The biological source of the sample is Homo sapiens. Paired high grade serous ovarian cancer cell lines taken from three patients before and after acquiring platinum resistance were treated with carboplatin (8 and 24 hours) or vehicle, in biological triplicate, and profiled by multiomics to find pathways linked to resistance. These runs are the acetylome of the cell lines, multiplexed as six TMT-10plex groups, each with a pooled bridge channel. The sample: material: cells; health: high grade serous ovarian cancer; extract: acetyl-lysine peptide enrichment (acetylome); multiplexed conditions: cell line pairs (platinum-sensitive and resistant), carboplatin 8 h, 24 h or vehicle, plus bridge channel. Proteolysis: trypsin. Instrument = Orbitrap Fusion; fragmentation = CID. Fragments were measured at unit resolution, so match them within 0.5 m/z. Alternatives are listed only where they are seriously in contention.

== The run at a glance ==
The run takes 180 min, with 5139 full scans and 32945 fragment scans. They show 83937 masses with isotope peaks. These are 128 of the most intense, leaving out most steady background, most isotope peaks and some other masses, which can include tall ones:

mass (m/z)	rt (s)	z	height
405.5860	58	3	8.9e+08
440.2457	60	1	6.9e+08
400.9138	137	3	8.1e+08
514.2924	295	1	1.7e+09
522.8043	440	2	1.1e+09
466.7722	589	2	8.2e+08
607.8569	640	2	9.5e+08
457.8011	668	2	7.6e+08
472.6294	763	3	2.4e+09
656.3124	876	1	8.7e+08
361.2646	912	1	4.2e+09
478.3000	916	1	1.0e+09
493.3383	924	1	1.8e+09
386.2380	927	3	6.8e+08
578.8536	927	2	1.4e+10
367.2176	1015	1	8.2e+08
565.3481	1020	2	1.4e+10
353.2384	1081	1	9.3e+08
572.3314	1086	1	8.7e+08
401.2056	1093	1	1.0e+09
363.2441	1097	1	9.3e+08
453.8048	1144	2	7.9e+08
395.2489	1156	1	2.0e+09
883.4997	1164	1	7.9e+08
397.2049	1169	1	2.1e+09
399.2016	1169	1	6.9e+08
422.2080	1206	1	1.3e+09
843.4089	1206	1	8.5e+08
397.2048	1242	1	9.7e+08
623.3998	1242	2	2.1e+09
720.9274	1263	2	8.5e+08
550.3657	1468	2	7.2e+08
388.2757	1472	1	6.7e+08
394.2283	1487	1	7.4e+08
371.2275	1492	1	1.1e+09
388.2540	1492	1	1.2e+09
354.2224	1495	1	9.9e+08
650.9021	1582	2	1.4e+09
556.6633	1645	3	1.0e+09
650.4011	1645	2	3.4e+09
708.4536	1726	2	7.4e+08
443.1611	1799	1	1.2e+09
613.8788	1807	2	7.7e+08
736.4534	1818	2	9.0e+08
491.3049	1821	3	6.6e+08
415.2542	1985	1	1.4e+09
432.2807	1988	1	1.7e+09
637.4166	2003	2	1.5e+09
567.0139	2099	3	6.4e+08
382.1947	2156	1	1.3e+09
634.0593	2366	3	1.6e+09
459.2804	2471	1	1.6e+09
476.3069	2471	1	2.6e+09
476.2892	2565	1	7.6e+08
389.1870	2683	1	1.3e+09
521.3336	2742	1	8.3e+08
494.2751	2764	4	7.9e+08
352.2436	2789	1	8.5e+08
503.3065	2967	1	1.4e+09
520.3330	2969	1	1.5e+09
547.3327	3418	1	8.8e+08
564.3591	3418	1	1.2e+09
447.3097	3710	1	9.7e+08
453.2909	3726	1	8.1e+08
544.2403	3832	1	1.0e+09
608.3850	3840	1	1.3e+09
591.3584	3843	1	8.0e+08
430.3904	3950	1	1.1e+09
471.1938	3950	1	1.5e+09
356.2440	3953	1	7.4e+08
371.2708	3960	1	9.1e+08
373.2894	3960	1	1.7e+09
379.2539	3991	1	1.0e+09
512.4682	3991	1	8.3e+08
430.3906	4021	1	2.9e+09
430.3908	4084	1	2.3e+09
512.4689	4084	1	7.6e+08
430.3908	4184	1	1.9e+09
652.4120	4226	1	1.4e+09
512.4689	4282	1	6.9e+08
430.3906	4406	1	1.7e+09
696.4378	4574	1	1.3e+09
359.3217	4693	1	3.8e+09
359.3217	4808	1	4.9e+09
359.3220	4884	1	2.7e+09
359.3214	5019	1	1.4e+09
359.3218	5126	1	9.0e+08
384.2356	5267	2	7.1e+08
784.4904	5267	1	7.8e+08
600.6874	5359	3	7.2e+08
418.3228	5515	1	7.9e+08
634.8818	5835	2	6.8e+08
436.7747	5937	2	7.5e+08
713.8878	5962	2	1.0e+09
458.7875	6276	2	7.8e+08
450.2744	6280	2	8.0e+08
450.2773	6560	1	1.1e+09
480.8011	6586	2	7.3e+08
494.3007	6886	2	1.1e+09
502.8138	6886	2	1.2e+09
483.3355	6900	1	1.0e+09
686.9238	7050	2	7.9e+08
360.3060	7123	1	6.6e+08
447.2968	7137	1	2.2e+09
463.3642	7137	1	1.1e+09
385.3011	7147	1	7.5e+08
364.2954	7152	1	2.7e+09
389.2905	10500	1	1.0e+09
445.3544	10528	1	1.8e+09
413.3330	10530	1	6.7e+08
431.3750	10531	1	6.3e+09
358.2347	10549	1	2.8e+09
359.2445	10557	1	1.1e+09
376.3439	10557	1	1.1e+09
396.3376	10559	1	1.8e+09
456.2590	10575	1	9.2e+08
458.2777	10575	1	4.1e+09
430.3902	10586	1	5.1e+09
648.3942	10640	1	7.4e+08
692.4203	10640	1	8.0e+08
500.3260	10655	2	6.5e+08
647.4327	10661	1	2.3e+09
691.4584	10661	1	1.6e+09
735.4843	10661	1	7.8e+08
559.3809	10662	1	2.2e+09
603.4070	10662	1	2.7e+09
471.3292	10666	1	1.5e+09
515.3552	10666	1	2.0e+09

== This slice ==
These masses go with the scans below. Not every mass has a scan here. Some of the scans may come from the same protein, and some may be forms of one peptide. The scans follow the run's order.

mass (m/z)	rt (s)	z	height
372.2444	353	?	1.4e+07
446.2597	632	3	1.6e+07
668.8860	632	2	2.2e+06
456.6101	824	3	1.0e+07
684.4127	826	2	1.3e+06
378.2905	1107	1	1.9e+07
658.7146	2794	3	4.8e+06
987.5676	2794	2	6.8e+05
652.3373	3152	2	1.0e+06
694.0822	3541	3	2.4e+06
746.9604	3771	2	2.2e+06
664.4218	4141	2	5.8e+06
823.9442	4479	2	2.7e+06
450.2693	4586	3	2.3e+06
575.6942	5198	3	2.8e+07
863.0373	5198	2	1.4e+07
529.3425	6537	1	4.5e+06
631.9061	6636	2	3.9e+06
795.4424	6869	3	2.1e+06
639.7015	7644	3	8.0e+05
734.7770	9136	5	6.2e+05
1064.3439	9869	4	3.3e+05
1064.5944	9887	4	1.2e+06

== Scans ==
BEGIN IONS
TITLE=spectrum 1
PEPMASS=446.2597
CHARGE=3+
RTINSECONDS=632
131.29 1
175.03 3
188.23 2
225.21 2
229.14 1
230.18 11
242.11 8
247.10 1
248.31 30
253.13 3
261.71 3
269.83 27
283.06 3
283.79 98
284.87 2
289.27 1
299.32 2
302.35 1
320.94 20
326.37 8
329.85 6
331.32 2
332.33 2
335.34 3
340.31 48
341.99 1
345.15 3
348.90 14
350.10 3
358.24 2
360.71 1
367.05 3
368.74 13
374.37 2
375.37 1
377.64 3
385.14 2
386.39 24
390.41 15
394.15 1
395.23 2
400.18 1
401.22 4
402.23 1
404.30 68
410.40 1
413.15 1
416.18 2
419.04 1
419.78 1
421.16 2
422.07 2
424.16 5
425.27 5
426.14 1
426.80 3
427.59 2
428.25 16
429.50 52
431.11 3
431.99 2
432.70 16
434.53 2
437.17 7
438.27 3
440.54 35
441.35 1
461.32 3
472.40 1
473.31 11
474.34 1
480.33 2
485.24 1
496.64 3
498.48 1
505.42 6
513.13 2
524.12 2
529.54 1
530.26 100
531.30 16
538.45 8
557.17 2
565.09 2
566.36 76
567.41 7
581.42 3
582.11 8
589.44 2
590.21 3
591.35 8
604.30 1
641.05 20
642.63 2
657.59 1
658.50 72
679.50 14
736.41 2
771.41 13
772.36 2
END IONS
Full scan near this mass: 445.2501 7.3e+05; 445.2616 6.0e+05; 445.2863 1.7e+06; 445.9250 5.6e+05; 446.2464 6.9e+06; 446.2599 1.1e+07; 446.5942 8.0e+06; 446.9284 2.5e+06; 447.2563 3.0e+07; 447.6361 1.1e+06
Assigned peaks: 175.03 (y1 +R); 345.15 (y2 +K[+42.0106]); 416.18 (y3 +A); 473.31 (y4 +G); 530.26 (y5 +G); 658.50 (y6 +Q); 329.85 (y6 2+); 771.41 (y7 +L); 386.39 (y7 2+); 358.24 (b2 +[+229.1629]-AG); 429.50 (b3 +A); 566.36 (b4 +H); 283.79 (b4 2+); 679.50 (b5 +L); 340.31 (b5 2+); 404.30 (b6 2+ +Q); 432.70 (b7 2+ +G); 461.32 (b8 2+ +G); 401.22 (a3); 538.45 (a4); 440.54 (precursor-H2O 3+); 474.34 (y4 iso1); 531.30 (y5 iso1); 567.41 (b4 iso1); 772.36 (y7 iso1)
Ranking:
  [+229.1629]-AGAHLQGGAK[+42.0106]R (very high, 99%)

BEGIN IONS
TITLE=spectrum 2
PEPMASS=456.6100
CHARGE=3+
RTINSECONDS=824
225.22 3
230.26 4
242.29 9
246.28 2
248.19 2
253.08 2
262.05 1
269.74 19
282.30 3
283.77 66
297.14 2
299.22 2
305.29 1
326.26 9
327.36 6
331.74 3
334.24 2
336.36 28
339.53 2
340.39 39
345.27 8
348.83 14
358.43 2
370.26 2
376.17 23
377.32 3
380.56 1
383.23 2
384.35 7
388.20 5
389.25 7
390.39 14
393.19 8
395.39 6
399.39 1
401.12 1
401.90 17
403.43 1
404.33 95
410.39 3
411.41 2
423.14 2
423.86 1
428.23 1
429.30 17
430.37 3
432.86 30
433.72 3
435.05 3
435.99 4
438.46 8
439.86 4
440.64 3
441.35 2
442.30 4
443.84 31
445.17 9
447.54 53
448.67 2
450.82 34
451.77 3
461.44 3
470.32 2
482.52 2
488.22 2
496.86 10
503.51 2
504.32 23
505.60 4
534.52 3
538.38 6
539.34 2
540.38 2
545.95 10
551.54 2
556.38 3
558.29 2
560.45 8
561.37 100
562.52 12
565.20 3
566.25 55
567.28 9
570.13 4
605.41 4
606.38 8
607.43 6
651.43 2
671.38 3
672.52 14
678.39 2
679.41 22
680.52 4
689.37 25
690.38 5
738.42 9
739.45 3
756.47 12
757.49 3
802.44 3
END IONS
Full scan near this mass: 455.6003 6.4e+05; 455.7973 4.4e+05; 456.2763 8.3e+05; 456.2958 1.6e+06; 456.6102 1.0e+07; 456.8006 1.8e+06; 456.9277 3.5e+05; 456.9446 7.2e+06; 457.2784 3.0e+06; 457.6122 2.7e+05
Relative to scan 1, the neutral mass is about 31.05 Da heavier. The peaks in common include scan 1's b3, b4, b4 2+, b5, b5 2+, b6 2+ and b7 2+. Moved by the same mass, divided by the ion's charge: scan 1's y2 to 376.17 (y1 here), y4 to 504.32 (y3 here), y5 to 561.37 (y4 here), y6 to 689.37 (y5 here), y6 2+ to 345.27 (y5 2+ here).
Assigned peaks: 376.17 (y1 +K[+229.1629]); 504.32 (y3 +GA); 561.37 (y4 +G); 689.37 (y5 +Q); 345.27 (y5 2+); 802.44 (y6 +L); 401.90 (y6 2+); 429.30 (b3 +[+229.1629]-AGA); 566.25 (b4 +H); 283.77 (b4 2+); 679.41 (b5 +L); 340.39 (b5 2+); 404.33 (b6 2+ +Q); 432.86 (b7 2+ +G); 496.86 (b9 2+ +GA); 450.82 (precursor-H2O 3+); 377.32 (y1 iso1); 562.52 (y4 iso1); 567.28 (b4 iso1); 680.52 (b5 iso1); 690.38 (y5 iso1)
Ranking:
  [+229.1629]-AGAHLQGGAK[+229.1629] (very high, 99%)

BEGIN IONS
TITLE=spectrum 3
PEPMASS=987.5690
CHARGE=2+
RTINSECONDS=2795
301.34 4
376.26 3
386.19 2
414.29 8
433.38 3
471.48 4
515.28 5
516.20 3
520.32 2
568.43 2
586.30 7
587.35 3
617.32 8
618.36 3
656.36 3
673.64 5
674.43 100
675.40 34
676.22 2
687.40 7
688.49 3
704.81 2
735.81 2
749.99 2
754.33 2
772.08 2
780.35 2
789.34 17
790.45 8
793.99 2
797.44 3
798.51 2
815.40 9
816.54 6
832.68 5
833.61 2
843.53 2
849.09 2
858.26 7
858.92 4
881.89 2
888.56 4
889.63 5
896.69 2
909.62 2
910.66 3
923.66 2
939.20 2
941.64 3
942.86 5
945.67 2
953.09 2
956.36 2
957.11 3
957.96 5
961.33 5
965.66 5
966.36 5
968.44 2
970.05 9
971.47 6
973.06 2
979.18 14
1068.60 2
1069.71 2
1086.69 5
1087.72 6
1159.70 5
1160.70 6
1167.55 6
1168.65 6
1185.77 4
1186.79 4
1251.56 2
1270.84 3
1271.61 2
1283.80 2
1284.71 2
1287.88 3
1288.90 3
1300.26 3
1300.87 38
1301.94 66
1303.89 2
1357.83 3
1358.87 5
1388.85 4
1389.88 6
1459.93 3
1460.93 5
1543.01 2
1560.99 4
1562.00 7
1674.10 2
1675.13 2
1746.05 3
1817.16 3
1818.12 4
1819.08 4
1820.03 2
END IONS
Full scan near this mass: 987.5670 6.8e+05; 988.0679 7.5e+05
Assigned peaks: 376.26 (y1 +K[+229.1629]); 433.38 (y2 +G); 520.32 (y3 +S); 617.32 (y4 +P); 674.43 (y5 +G); 789.34 (y6 +D); 888.56 (y7 +V); 1159.70 (y9 +K[+42.0106]T); 1388.85 (y11 +TQ); 414.29 (b2 +[+229.1629]-AI); 515.28 (b3 +T); 586.30 (b4 +A); 687.40 (b5 +T); 815.40 (b6 +Q); 1086.69 (b8 +K[+42.0106]T); 1185.77 (b9 +V); 1300.87 (b10 +D); 1357.83 (b11 +G); 656.36 (y5-H2O); 971.47 (y8-H2O); 797.44 (b6-H2O); 1068.60 (b8-H2O); 587.35 (b4 iso1); 618.36 (y4 iso1); 675.40 (y5 iso1); 688.49 (b5 iso1); 790.45 (y6 iso1)
Ranking:
  [+229.1629]-AITATQK[+42.0106]TVDGPSGK[+229.1629] (very high, 99%)

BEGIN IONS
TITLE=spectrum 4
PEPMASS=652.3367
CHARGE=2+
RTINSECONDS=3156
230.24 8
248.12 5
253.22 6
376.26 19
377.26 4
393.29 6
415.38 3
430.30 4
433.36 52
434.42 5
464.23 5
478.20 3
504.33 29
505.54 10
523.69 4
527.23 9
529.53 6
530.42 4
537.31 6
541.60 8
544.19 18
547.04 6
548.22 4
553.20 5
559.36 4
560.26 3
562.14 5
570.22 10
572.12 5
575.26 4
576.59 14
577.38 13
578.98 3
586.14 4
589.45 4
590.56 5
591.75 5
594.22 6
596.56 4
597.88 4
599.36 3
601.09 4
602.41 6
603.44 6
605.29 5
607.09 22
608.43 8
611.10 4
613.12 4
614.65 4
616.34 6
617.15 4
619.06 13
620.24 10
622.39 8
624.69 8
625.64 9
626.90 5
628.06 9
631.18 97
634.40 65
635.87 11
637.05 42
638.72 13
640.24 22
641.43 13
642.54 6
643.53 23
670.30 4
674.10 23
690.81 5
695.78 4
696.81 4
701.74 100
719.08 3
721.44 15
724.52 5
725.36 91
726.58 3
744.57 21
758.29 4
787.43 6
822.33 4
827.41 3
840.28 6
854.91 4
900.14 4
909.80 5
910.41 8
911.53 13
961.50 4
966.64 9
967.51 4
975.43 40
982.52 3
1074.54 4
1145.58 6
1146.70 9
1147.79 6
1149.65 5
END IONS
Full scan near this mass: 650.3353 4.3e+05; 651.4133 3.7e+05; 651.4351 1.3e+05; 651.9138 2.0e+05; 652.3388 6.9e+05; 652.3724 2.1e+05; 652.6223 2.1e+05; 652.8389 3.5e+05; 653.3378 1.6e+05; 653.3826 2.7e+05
Assigned peaks: 670.30 (y5); 911.53 (y8 +AGL); 393.29 (b1 +[+229.1629]-Y); 634.40 (b4 +AGL); 721.44 (b5 +S); 982.52 (b7 +TC[+57.0215]); 616.34 (b4-H2O); 643.53 (precursor-H2O 2+)
Ranking:
  [+229.1629]-YAGLSTC[+57.0215]FR (low, 45%)

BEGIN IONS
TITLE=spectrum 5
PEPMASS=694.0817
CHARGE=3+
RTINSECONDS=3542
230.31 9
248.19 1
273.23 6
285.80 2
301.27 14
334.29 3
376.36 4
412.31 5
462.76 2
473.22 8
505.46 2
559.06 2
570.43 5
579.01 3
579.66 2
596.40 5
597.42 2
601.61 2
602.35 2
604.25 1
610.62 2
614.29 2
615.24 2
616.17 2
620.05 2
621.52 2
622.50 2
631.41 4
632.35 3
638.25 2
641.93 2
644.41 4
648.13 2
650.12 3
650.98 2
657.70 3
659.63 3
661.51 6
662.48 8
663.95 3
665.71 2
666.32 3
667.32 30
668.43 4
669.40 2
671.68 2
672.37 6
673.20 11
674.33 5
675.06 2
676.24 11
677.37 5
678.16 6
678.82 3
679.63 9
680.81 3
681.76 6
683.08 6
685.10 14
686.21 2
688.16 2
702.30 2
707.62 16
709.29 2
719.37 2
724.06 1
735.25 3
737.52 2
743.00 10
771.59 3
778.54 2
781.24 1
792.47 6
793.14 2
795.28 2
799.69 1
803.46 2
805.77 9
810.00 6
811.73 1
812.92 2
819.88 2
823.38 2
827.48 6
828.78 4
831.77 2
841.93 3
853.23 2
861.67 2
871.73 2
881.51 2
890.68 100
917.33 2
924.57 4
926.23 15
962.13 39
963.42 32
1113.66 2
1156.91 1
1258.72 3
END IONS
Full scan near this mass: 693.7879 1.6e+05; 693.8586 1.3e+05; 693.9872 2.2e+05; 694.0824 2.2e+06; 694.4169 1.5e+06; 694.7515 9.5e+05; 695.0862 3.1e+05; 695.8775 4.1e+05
Assigned peaks: 376.36 (y1 +K[+229.1629]); 473.22 (y2 +P); 667.32 (y4 +PP); 823.38 (y5 +R); 579.01 (y8 2+ +FGE); 663.95 (y9 2+ +K[+42.0106]); 743.00 (y11 2+ +TG); 792.47 (y12 2+ +V); 841.93 (y13 2+ +V); 890.68 (y14 2+ +P); 301.27 (b1 +[+229.1629]-A); 596.40 (b4 +PVV); 924.57 (b7 +TGK[+42.0106]); 707.62 (b11 2+); 597.42 (b4 iso1); 668.43 (y4 iso1)
Ranking:
  [+229.1629]-APVVTGK[+42.0106]FGERPPPK[+229.1629] (very high, 99%)

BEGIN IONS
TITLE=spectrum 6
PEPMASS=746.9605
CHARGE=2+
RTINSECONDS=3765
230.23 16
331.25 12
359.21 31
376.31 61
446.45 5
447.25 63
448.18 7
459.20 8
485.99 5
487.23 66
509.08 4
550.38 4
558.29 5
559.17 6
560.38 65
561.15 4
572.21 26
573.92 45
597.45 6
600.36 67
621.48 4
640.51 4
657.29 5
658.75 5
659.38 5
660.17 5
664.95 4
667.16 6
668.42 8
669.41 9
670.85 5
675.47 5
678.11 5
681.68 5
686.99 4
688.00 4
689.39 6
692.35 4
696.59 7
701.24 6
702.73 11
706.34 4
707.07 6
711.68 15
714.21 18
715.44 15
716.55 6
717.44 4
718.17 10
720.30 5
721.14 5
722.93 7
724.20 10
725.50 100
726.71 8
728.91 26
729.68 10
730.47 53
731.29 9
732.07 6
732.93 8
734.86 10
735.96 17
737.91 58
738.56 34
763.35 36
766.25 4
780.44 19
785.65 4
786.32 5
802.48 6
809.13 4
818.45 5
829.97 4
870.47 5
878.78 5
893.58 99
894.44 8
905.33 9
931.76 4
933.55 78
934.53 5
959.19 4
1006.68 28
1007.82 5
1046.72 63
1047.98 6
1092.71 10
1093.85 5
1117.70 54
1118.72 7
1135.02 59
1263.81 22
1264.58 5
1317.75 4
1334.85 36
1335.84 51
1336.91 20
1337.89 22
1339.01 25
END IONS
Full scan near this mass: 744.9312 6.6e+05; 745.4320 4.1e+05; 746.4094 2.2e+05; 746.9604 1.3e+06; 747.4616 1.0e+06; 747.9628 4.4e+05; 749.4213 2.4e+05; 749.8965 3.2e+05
Assigned peaks: 376.31 (y1 +K[+229.1629]); 560.38 (y3 +LA); 730.47 (y4 +K[+42.0106]); 893.58 (y5 +Y); 1006.68 (y6 +I); 359.21 (b1 +[+229.1629]-E); 487.23 (b2 +Q); 600.36 (b3 +I); 763.35 (b4 +Y); 933.55 (b5 +K[+42.0106]); 1046.72 (b6 +L); 1117.70 (b7 +A); 331.25 (a1); 459.20 (a2); 447.25 (y2 or y5 2+); 737.91 (precursor-H2O 2+); 731.29 (y4 iso1); 894.44 (y5 iso1); 934.53 (b5 iso1); 1007.82 (y6 iso1); 1118.72 (b7 iso1)
Ranking:
  [+229.1629]-EQIYK[+42.0106]LAK[+229.1629] (very high, 99%)

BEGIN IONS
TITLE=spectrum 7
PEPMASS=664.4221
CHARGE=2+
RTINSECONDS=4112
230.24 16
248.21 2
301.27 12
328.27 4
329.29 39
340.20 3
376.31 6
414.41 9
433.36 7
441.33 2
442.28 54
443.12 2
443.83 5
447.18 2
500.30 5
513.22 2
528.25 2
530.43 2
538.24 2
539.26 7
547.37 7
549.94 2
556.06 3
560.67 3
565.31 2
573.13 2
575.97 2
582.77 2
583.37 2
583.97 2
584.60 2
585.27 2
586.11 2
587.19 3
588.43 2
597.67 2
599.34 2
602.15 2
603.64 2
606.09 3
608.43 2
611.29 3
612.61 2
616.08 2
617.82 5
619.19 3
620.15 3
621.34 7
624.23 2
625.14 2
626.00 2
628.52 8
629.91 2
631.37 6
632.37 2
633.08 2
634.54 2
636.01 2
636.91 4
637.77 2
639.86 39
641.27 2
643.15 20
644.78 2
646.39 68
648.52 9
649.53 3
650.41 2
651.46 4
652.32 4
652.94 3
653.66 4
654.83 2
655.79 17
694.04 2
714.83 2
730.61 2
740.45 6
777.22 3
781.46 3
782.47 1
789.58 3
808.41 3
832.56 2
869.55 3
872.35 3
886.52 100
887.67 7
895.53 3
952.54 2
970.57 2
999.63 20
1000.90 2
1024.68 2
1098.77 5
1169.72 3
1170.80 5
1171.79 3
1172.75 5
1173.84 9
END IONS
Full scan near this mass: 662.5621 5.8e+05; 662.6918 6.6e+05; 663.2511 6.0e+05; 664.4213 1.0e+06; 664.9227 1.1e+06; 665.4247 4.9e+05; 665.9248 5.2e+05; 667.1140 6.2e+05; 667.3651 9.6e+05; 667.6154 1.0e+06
Assigned peaks: 376.31 (y1 +K[+229.1629]); 433.36 (y2 +G); 547.37 (y3 +N); 789.58 (y5 +EL); 886.52 (y6 +P); 443.83 (y6 2+); 999.63 (y7 +I); 500.30 (y7 2+); 329.29 (b1 +[+229.1629]-V); 442.28 (b2 +I); 781.46 (b5 +PEL); 895.53 (b6 +N); 530.43 (y3-NH3); 869.55 (y6-NH3); 301.27 (a1); 414.41 (a2); 655.79 (precursor-H2O 2+); 443.12 (b2 iso1); 782.47 (b5 iso1); 887.67 (y6 iso1)
Ranking:
  [+229.1629]-VIPELNGK[+229.1629] (very high, 98%)

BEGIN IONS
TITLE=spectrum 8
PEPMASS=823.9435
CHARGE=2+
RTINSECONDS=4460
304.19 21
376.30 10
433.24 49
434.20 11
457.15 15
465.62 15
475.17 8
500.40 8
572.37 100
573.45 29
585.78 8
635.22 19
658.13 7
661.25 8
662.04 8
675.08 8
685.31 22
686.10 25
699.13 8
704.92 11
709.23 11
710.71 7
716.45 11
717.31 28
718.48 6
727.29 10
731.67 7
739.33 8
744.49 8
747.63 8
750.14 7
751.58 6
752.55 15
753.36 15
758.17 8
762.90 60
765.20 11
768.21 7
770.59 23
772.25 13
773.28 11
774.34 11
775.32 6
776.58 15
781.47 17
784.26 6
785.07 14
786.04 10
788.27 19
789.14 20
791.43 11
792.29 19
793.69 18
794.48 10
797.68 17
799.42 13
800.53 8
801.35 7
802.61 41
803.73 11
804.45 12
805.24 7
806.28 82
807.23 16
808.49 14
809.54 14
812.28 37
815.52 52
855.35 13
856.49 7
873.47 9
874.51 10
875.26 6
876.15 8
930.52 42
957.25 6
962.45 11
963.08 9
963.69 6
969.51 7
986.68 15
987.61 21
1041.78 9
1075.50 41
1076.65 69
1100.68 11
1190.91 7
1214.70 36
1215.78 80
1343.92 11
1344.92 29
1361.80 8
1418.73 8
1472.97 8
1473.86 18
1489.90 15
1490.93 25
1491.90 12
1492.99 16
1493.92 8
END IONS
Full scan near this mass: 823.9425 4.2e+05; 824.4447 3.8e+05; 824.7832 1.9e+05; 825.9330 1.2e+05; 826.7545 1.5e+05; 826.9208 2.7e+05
Assigned peaks: 304.19 (y2 +ER); 433.24 (y3 +E); 661.25 (y5 +LD); 774.34 (y6 +I); 962.45 (y8 +ST); 1075.50 (y9 +I); 572.37 (b3 +[+229.1629]-GK[+42.0106]D); 685.31 (b4 +I); 873.47 (b6 +ST); 986.68 (b7 +I); 1214.70 (b9 +LD); 969.51 (b7-NH3); 744.49 (a5); 434.20 (y3 iso1); 573.45 (b3 iso1); 775.32 (y6 iso1)
Ranking:
  [+229.1629]-GK[+42.0106]DISTILDEER (very high, 99%)

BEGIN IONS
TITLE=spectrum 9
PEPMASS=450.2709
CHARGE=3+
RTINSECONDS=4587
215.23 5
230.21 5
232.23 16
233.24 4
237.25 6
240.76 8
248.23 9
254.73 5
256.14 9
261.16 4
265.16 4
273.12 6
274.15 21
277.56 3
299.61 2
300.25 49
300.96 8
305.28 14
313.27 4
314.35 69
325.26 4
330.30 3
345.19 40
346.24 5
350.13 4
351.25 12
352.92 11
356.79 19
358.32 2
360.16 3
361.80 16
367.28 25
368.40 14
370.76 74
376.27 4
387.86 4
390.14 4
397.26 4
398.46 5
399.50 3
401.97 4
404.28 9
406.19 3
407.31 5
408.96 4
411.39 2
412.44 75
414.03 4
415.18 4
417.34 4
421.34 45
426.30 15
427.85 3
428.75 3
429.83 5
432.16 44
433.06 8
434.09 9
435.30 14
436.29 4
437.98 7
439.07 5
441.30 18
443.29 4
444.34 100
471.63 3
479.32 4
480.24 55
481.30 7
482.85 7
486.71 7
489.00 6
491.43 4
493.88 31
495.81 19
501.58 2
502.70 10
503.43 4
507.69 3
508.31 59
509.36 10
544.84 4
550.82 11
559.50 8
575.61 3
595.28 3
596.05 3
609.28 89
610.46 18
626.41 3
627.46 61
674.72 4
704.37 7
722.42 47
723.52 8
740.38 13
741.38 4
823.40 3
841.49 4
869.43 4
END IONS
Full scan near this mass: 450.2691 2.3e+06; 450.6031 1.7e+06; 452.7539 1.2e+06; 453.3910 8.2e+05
Assigned peaks: 232.23 (y2 +GR); 345.19 (y3 +L); 508.31 (y4 +Y); 609.28 (y5 +T); 305.28 (y5 2+); 722.42 (y6 +L); 869.43 (y7 +F); 435.30 (y7 2+); 367.28 (b1 +[+229.1629]-H); 480.24 (b2 +L); 627.46 (b3 +F); 314.35 (b3 2+); 740.38 (b4 +L); 370.76 (b4 2+); 841.49 (b5 +T); 421.34 (b5 2+); 502.70 (b6 2+ +Y); 559.50 (b7 2+ +L); 352.92 (y6-H2O 2+); 426.30 (y7-H2O 2+); 412.44 (b5-H2O 2+); 493.88 (b6-H2O 2+); 361.80 (y6 2+ or b4-H2O 2+); 444.34 (precursor-H2O 3+); 481.30 (b2 iso1); 509.36 (y4 iso1); 610.46 (y5 iso1); 723.52 (y6 iso1); 741.38 (b4 iso1)
Ranking:
  [+229.1629]-HLFLTYLGR (very high, 99%)

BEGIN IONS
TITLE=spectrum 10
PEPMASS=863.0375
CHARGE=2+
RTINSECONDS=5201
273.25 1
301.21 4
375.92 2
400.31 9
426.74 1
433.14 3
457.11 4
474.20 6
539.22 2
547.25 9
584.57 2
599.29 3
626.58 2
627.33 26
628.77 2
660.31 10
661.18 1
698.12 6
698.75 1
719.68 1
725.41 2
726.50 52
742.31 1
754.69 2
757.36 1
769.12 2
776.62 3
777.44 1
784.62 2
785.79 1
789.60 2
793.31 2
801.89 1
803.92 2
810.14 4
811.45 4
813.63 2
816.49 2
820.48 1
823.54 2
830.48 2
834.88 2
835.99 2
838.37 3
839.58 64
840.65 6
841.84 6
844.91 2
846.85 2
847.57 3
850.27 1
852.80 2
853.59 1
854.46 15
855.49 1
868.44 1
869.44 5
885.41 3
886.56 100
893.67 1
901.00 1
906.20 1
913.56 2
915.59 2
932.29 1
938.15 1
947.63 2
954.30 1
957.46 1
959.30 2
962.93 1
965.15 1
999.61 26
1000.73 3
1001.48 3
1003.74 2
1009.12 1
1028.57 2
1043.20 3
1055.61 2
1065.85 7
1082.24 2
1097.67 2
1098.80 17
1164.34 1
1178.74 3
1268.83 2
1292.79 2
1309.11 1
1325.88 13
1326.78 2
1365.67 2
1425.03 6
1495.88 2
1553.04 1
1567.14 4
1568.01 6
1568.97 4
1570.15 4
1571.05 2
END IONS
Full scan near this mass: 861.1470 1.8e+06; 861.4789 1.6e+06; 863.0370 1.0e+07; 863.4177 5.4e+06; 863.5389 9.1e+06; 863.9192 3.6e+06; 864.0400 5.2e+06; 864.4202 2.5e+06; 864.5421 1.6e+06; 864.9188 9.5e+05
Against scan 7, this peptide measures about 397.23 Da heavier. The peaks in common include that scan's y2, y3, y5, y6 and y7. Moved by the same mass: scan 7's b1 to 726.50 (b5 here), b2 to 839.58 (b6 here), b5 to 1178.74 (b9 here).
Assigned peaks: 433.14 (y2 +GK[+229.1629]); 547.25 (y3 +N); 660.31 (y4 +L); 789.60 (y5 +E); 886.56 (y6 +P); 999.61 (y7 +I); 1098.80 (y8 +V); 1325.88 (y10 +GK[+42.0106]); 1425.03 (y11 +V); 301.21 (b1 +[+229.1629]-A); 400.31 (b2 +V); 627.33 (b4 +GK[+42.0106]); 726.50 (b5 +V); 839.58 (b6 +I); 1065.85 (b8 +PE); 1178.74 (b9 +L); 869.44 (y6-NH3); 599.29 (a4); 661.18 (y4 iso1); 840.65 (b6 iso1); 1000.73 (y7 iso1); 1326.78 (y10 iso1)
Ranking:
  [+229.1629]-AVGK[+42.0106]VIPELNGK[+229.1629] (very high, 99%)

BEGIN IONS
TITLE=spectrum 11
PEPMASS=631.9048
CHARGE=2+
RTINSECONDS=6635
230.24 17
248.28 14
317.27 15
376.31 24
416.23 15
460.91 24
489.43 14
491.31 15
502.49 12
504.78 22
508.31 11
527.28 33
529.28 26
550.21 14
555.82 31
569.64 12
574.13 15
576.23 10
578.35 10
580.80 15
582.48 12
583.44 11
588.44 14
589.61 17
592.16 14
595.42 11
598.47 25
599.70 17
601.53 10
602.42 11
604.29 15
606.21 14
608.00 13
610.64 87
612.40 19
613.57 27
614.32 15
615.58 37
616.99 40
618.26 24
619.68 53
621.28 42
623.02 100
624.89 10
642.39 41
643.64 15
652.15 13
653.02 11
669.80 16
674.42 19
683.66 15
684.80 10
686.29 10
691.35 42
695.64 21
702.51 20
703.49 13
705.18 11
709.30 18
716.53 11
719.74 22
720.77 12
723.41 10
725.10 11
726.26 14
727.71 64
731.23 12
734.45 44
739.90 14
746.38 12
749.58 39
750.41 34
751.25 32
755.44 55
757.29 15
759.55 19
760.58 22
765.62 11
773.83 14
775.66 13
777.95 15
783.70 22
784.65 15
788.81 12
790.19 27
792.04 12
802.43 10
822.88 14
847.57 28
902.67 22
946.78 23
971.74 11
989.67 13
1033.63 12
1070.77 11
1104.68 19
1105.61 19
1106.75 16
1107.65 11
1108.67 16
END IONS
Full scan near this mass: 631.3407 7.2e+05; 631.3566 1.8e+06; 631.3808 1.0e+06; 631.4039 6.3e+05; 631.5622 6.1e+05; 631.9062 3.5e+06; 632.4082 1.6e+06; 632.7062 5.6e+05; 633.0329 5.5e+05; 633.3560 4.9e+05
Assigned peaks: 508.31 (y4); 621.28 (y5 +I); 734.45 (y6 +L); 847.57 (y7 +I); 317.27 (b1 +[+229.1629]-S); 416.23 (b2 +V); 529.28 (b3 +I); 642.39 (b4 +L); 755.44 (b5 +I); 989.67 (b7 +FS); 604.29 (y5-NH3); 623.02 (precursor-H2O 2+)
Ranking:
  [+229.1629]-SVILIFSVR (very high, 99%)

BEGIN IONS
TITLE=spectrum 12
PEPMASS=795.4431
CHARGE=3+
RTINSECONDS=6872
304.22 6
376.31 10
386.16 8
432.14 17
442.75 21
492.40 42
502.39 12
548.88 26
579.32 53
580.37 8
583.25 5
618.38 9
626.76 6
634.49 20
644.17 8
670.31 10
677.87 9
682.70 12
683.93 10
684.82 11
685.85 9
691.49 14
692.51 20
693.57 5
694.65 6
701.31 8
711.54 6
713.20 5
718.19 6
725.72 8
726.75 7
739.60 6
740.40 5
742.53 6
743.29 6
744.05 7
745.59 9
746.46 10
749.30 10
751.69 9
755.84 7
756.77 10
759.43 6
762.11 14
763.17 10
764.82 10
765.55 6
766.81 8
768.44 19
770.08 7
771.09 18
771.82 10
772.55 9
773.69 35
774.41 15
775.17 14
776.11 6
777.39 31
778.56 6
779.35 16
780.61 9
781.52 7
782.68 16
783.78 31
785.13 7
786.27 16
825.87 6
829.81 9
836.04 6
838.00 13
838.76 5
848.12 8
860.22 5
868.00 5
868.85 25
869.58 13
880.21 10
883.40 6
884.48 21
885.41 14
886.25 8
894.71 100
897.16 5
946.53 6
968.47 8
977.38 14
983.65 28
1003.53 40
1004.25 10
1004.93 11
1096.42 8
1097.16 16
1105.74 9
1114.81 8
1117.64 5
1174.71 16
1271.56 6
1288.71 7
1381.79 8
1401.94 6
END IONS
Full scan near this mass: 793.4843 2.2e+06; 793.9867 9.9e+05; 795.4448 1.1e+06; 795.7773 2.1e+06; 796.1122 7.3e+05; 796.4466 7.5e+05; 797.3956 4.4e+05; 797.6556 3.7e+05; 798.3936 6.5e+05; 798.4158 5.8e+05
Assigned peaks: 304.22 (y2 +ER); 432.14 (y3 +Q); 579.32 (y4 +F); 692.51 (y5 +I); 1003.53 (y8 +PIT); 502.39 (y8 2+); 1117.64 (y9 +N); 1174.71 (y10 +G); 1288.71 (y11 +N); 1401.94 (y12 +I); 701.31 (y12 2+); 884.48 (b6); 442.75 (b6 2+); 983.65 (b7 +V); 492.40 (b7 2+); 548.88 (b8 2+ +I); 634.49 (b10 2+ +NG); 1381.79 (b11 +N); 691.49 (b11 2+); 977.38 (b16 2+); 1105.74 (b18 2+ +QE); 583.25 (b4-H2O); 838.00 (b14-H2O 2+); 894.71 (b15-H2O 2+); 580.37 (y4 iso1); 693.57 (y5 iso1); 885.41 (b6 iso1)
Ranking:
  [+229.1629]-AENGK[+42.0106]LVINGNPITIFQER (very high, 99%)

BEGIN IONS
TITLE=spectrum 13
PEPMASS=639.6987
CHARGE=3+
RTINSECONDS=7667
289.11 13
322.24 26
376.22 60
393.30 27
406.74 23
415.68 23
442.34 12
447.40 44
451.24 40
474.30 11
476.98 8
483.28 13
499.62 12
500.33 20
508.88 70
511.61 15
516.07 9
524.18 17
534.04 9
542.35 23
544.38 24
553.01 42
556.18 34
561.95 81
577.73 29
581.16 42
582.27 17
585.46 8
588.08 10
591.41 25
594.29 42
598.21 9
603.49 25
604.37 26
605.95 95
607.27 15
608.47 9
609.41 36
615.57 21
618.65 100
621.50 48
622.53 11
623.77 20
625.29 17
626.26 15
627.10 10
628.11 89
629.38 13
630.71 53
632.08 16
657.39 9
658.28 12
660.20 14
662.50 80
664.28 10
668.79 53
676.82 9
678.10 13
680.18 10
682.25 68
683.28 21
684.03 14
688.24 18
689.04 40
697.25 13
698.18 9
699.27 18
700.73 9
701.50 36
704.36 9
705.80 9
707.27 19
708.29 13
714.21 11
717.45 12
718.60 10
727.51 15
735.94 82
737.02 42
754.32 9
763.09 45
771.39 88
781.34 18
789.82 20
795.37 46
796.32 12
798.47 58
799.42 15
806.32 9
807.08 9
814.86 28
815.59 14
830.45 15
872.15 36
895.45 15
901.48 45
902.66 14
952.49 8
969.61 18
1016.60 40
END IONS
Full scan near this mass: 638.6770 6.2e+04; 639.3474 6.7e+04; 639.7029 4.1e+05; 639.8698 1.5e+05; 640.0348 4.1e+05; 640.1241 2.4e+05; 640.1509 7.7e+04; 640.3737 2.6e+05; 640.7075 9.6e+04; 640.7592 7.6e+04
Relative to scan 7, this peptide measures about 589.24 Da heavier. Recurring here: scan 7's b2, b5 and b6.
Assigned peaks: 322.24 (y2 +FR); 393.30 (y3 +A); 524.18 (y4 +M); 581.16 (y5 +G); 682.25 (y6 +T); 795.37 (y7 +L); 483.28 (y8 2+ +K[+42.0106]); 625.29 (y11 2+ +LNG); 442.34 (b2 +[+229.1629]-VI); 781.34 (b5 +PEL); 895.45 (b6 +N); 952.49 (b7 +G); 476.98 (b7 2+); 561.95 (b8 2+ +K[+42.0106]); 618.65 (b9 2+ +L); 668.79 (b10 2+ +T); 763.09 (b12 2+ +GM); 798.47 (b13 2+ +A); 872.15 (b14 2+ +F); 582.27 (y5 iso1); 683.28 (y6 iso1); 796.32 (y7 iso1)
Ranking:
  [+229.1629]-VIPELNGK[+42.0106]LTGMAFR (very high, 99%)

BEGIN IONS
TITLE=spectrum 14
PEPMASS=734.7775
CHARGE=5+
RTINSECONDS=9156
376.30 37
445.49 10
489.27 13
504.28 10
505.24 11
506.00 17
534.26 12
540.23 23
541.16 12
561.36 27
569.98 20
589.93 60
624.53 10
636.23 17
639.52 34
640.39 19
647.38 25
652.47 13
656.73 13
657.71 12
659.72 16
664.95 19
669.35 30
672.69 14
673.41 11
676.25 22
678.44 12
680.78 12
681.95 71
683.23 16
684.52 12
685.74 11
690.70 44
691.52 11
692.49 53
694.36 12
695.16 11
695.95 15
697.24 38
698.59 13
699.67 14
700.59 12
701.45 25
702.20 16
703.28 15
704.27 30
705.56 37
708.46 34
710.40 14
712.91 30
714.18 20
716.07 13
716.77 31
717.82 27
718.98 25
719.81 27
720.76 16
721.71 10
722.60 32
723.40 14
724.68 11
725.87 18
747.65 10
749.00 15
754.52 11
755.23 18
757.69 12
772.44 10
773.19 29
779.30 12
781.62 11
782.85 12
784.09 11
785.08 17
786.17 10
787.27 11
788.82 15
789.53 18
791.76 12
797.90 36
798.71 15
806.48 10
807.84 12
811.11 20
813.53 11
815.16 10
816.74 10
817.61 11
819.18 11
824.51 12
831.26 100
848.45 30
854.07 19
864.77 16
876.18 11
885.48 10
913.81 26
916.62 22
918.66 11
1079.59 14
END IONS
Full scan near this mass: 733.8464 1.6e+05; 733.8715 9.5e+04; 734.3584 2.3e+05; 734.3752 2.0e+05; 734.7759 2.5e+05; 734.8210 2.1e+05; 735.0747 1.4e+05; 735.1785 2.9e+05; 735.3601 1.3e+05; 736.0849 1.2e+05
Assigned peaks: 376.30 (y1 +K[+229.1629]); 504.28 (y3 +GA); 561.36 (y4 +G); 692.49 (y18 3+); 787.27 (b6); 1079.59 (b8 +EY); 876.18 (b15 2+); 797.90 (y21 3+ or b13 2+)
Ranking:
  [+229.1629]-WGDAGAEYVVESTGVFTTMEK[+42.0106]AGAHLQGGAK[+229.1629] selected as M+2 (very high, 98%)

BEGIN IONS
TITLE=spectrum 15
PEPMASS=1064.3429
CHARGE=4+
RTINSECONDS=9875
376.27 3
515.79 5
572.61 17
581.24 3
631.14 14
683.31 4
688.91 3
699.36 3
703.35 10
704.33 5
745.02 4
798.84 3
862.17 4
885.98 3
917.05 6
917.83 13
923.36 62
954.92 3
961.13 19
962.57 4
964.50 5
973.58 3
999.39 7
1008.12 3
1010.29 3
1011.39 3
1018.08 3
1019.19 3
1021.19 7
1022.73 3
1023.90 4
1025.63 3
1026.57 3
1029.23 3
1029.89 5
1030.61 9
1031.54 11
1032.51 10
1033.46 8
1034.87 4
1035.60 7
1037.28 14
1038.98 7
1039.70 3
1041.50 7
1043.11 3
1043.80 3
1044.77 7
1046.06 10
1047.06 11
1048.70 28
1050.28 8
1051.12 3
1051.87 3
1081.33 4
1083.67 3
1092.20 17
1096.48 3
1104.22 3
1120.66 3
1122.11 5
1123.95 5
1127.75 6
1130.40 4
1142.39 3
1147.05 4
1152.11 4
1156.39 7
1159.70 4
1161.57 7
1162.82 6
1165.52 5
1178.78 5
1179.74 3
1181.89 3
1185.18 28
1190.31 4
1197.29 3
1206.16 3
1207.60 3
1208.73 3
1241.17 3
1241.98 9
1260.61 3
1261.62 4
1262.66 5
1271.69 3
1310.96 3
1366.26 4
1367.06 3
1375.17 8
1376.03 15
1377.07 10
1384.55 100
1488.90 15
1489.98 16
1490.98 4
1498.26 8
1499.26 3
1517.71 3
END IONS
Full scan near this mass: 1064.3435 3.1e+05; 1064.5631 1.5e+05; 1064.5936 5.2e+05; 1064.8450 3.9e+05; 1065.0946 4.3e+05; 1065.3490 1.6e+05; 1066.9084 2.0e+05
Assigned peaks: 376.27 (y1 +K[+229.1629]); 703.35 (y4 +PTE); 1043.80 (y7 +IGK[+42.0106]); 1498.26 (y24 2+); 1048.70 (b8); 1161.57 (b9 +L); 631.14 (b10 2+ +V); 1488.90 (b12 +DL); 1037.28 (b18 2+); 1030.61 (b8-H2O); 704.33 (y4 iso1)
Ranking:
  [+229.1629]-VGSPLDYSLVDLPSTNGQSPGK[+229.1629]AIENLIGK[+42.0106]PTEK[+229.1629] (high, 90%)

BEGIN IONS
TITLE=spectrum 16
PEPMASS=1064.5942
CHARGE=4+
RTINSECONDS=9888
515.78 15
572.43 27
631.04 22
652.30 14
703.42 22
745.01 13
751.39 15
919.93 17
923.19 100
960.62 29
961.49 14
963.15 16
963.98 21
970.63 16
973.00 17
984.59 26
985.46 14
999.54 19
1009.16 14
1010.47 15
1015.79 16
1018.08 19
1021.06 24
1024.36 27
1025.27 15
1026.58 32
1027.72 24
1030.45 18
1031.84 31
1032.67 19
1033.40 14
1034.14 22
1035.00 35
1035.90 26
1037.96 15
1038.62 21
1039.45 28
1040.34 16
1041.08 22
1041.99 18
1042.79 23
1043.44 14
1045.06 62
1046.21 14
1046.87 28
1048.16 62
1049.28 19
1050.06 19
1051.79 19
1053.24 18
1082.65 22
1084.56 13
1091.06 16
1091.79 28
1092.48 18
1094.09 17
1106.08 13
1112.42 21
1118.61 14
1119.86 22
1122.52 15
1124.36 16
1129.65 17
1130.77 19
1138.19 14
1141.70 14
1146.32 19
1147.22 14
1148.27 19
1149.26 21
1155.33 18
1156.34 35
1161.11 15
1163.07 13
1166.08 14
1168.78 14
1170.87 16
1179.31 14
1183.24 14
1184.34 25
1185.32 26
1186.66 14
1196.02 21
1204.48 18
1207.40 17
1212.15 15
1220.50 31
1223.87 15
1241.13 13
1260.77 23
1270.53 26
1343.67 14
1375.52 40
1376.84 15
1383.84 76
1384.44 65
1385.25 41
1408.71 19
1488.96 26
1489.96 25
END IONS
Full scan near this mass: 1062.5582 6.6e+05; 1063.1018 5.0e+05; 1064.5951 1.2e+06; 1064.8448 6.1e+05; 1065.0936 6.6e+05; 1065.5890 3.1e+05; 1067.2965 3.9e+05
Assigned peaks: 703.42 (y4); 1343.67 (y8); 1184.34 (y18 2+); 1241.13 (y19 2+ +N); 1383.84 (y22 2+ +PST); 923.19 (y22 3+); 1031.84 (y25 3+ +VDL); 1375.52 (b11); 973.00 (b17 2+); 1048.16 (y15 2+ or b8)
Ranking:
  [+229.1629]-VGSPLDYSLVDLPSTNGQSPGK[+42.0106]AIENLIGK[+229.1629]PTEK[+229.1629] selected as M+1 (moderate, 75%)

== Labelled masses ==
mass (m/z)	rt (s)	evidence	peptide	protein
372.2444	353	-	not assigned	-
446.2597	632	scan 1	[+229.1629]-AGAHLQGGAK[+42.0106]R	GAPDH
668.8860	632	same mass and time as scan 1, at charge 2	[+229.1629]-AGAHLQGGAK[+42.0106]R	GAPDH
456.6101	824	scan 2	[+229.1629]-AGAHLQGGAK[+229.1629]	GAPDH
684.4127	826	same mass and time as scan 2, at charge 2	[+229.1629]-AGAHLQGGAK[+229.1629]	GAPDH
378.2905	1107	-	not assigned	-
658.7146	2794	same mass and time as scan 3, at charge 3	[+229.1629]-AITATQK[+42.0106]TVDGPSGK[+229.1629]	GAPDH
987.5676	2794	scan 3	[+229.1629]-AITATQK[+42.0106]TVDGPSGK[+229.1629]	GAPDH
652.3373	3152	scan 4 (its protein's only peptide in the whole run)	[+229.1629]-YAGLSTC[+57.0215]FR (only a guess)	SARS1, if the peptide is right (rests on one peptide)
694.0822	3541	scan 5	[+229.1629]-APVVTGK[+42.0106]FGERPPPK[+229.1629]	RBPJ
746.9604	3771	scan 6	[+229.1629]-EQIYK[+42.0106]LAK[+229.1629]	RPS13
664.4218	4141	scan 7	[+229.1629]-VIPELNGK[+229.1629]	GAPDH
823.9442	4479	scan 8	[+229.1629]-GK[+42.0106]DISTILDEER	RSF1
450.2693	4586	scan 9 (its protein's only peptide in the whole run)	[+229.1629]-HLFLTYLGR	MTERF3 (rests on one peptide)
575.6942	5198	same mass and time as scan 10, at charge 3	[+229.1629]-AVGK[+42.0106]VIPELNGK[+229.1629]	GAPDH
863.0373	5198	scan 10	[+229.1629]-AVGK[+42.0106]VIPELNGK[+229.1629]	GAPDH
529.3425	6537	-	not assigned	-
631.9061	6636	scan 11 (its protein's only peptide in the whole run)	[+229.1629]-SVILIFSVR	YTHDC1 (rests on one peptide)
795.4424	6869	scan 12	[+229.1629]-AENGK[+42.0106]LVINGNPITIFQER	GAPDH
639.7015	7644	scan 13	[+229.1629]-VIPELNGK[+42.0106]LTGMAFR	GAPDH
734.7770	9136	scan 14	[+229.1629]-WGDAGAEYVVESTGVFTTMEK[+42.0106]AGAHLQGGAK[+229.1629] selected as M+2	GAPDH
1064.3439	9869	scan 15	[+229.1629]-VGSPLDYSLVDLPSTNGQSPGK[+229.1629]AIENLIGK[+42.0106]PTEK[+229.1629]	RSF1
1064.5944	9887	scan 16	[+229.1629]-VGSPLDYSLVDLPSTNGQSPGK[+42.0106]AIENLIGK[+229.1629]PTEK[+229.1629] selected as M+1 (uncertain)	RSF1, if the peptide is right

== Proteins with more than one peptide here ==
- Scans 1, 2, 3, 7, 10, 12, 13 and 14: 8 peptides of Glyceraldehyde-3-phosphate dehydrogenase (GAPDH, P04406). These scans cover residues 62-80, 87-118, 180-194 and 216-234 of its 335 residues.
- Scans 8 and 15: 2 peptides of Remodeling and spacing factor 1 (RSF1, Q96T23). These scans cover residues 1060-1071 and 1357-1390 of its 1441 residues. Scan 16 may belong here too.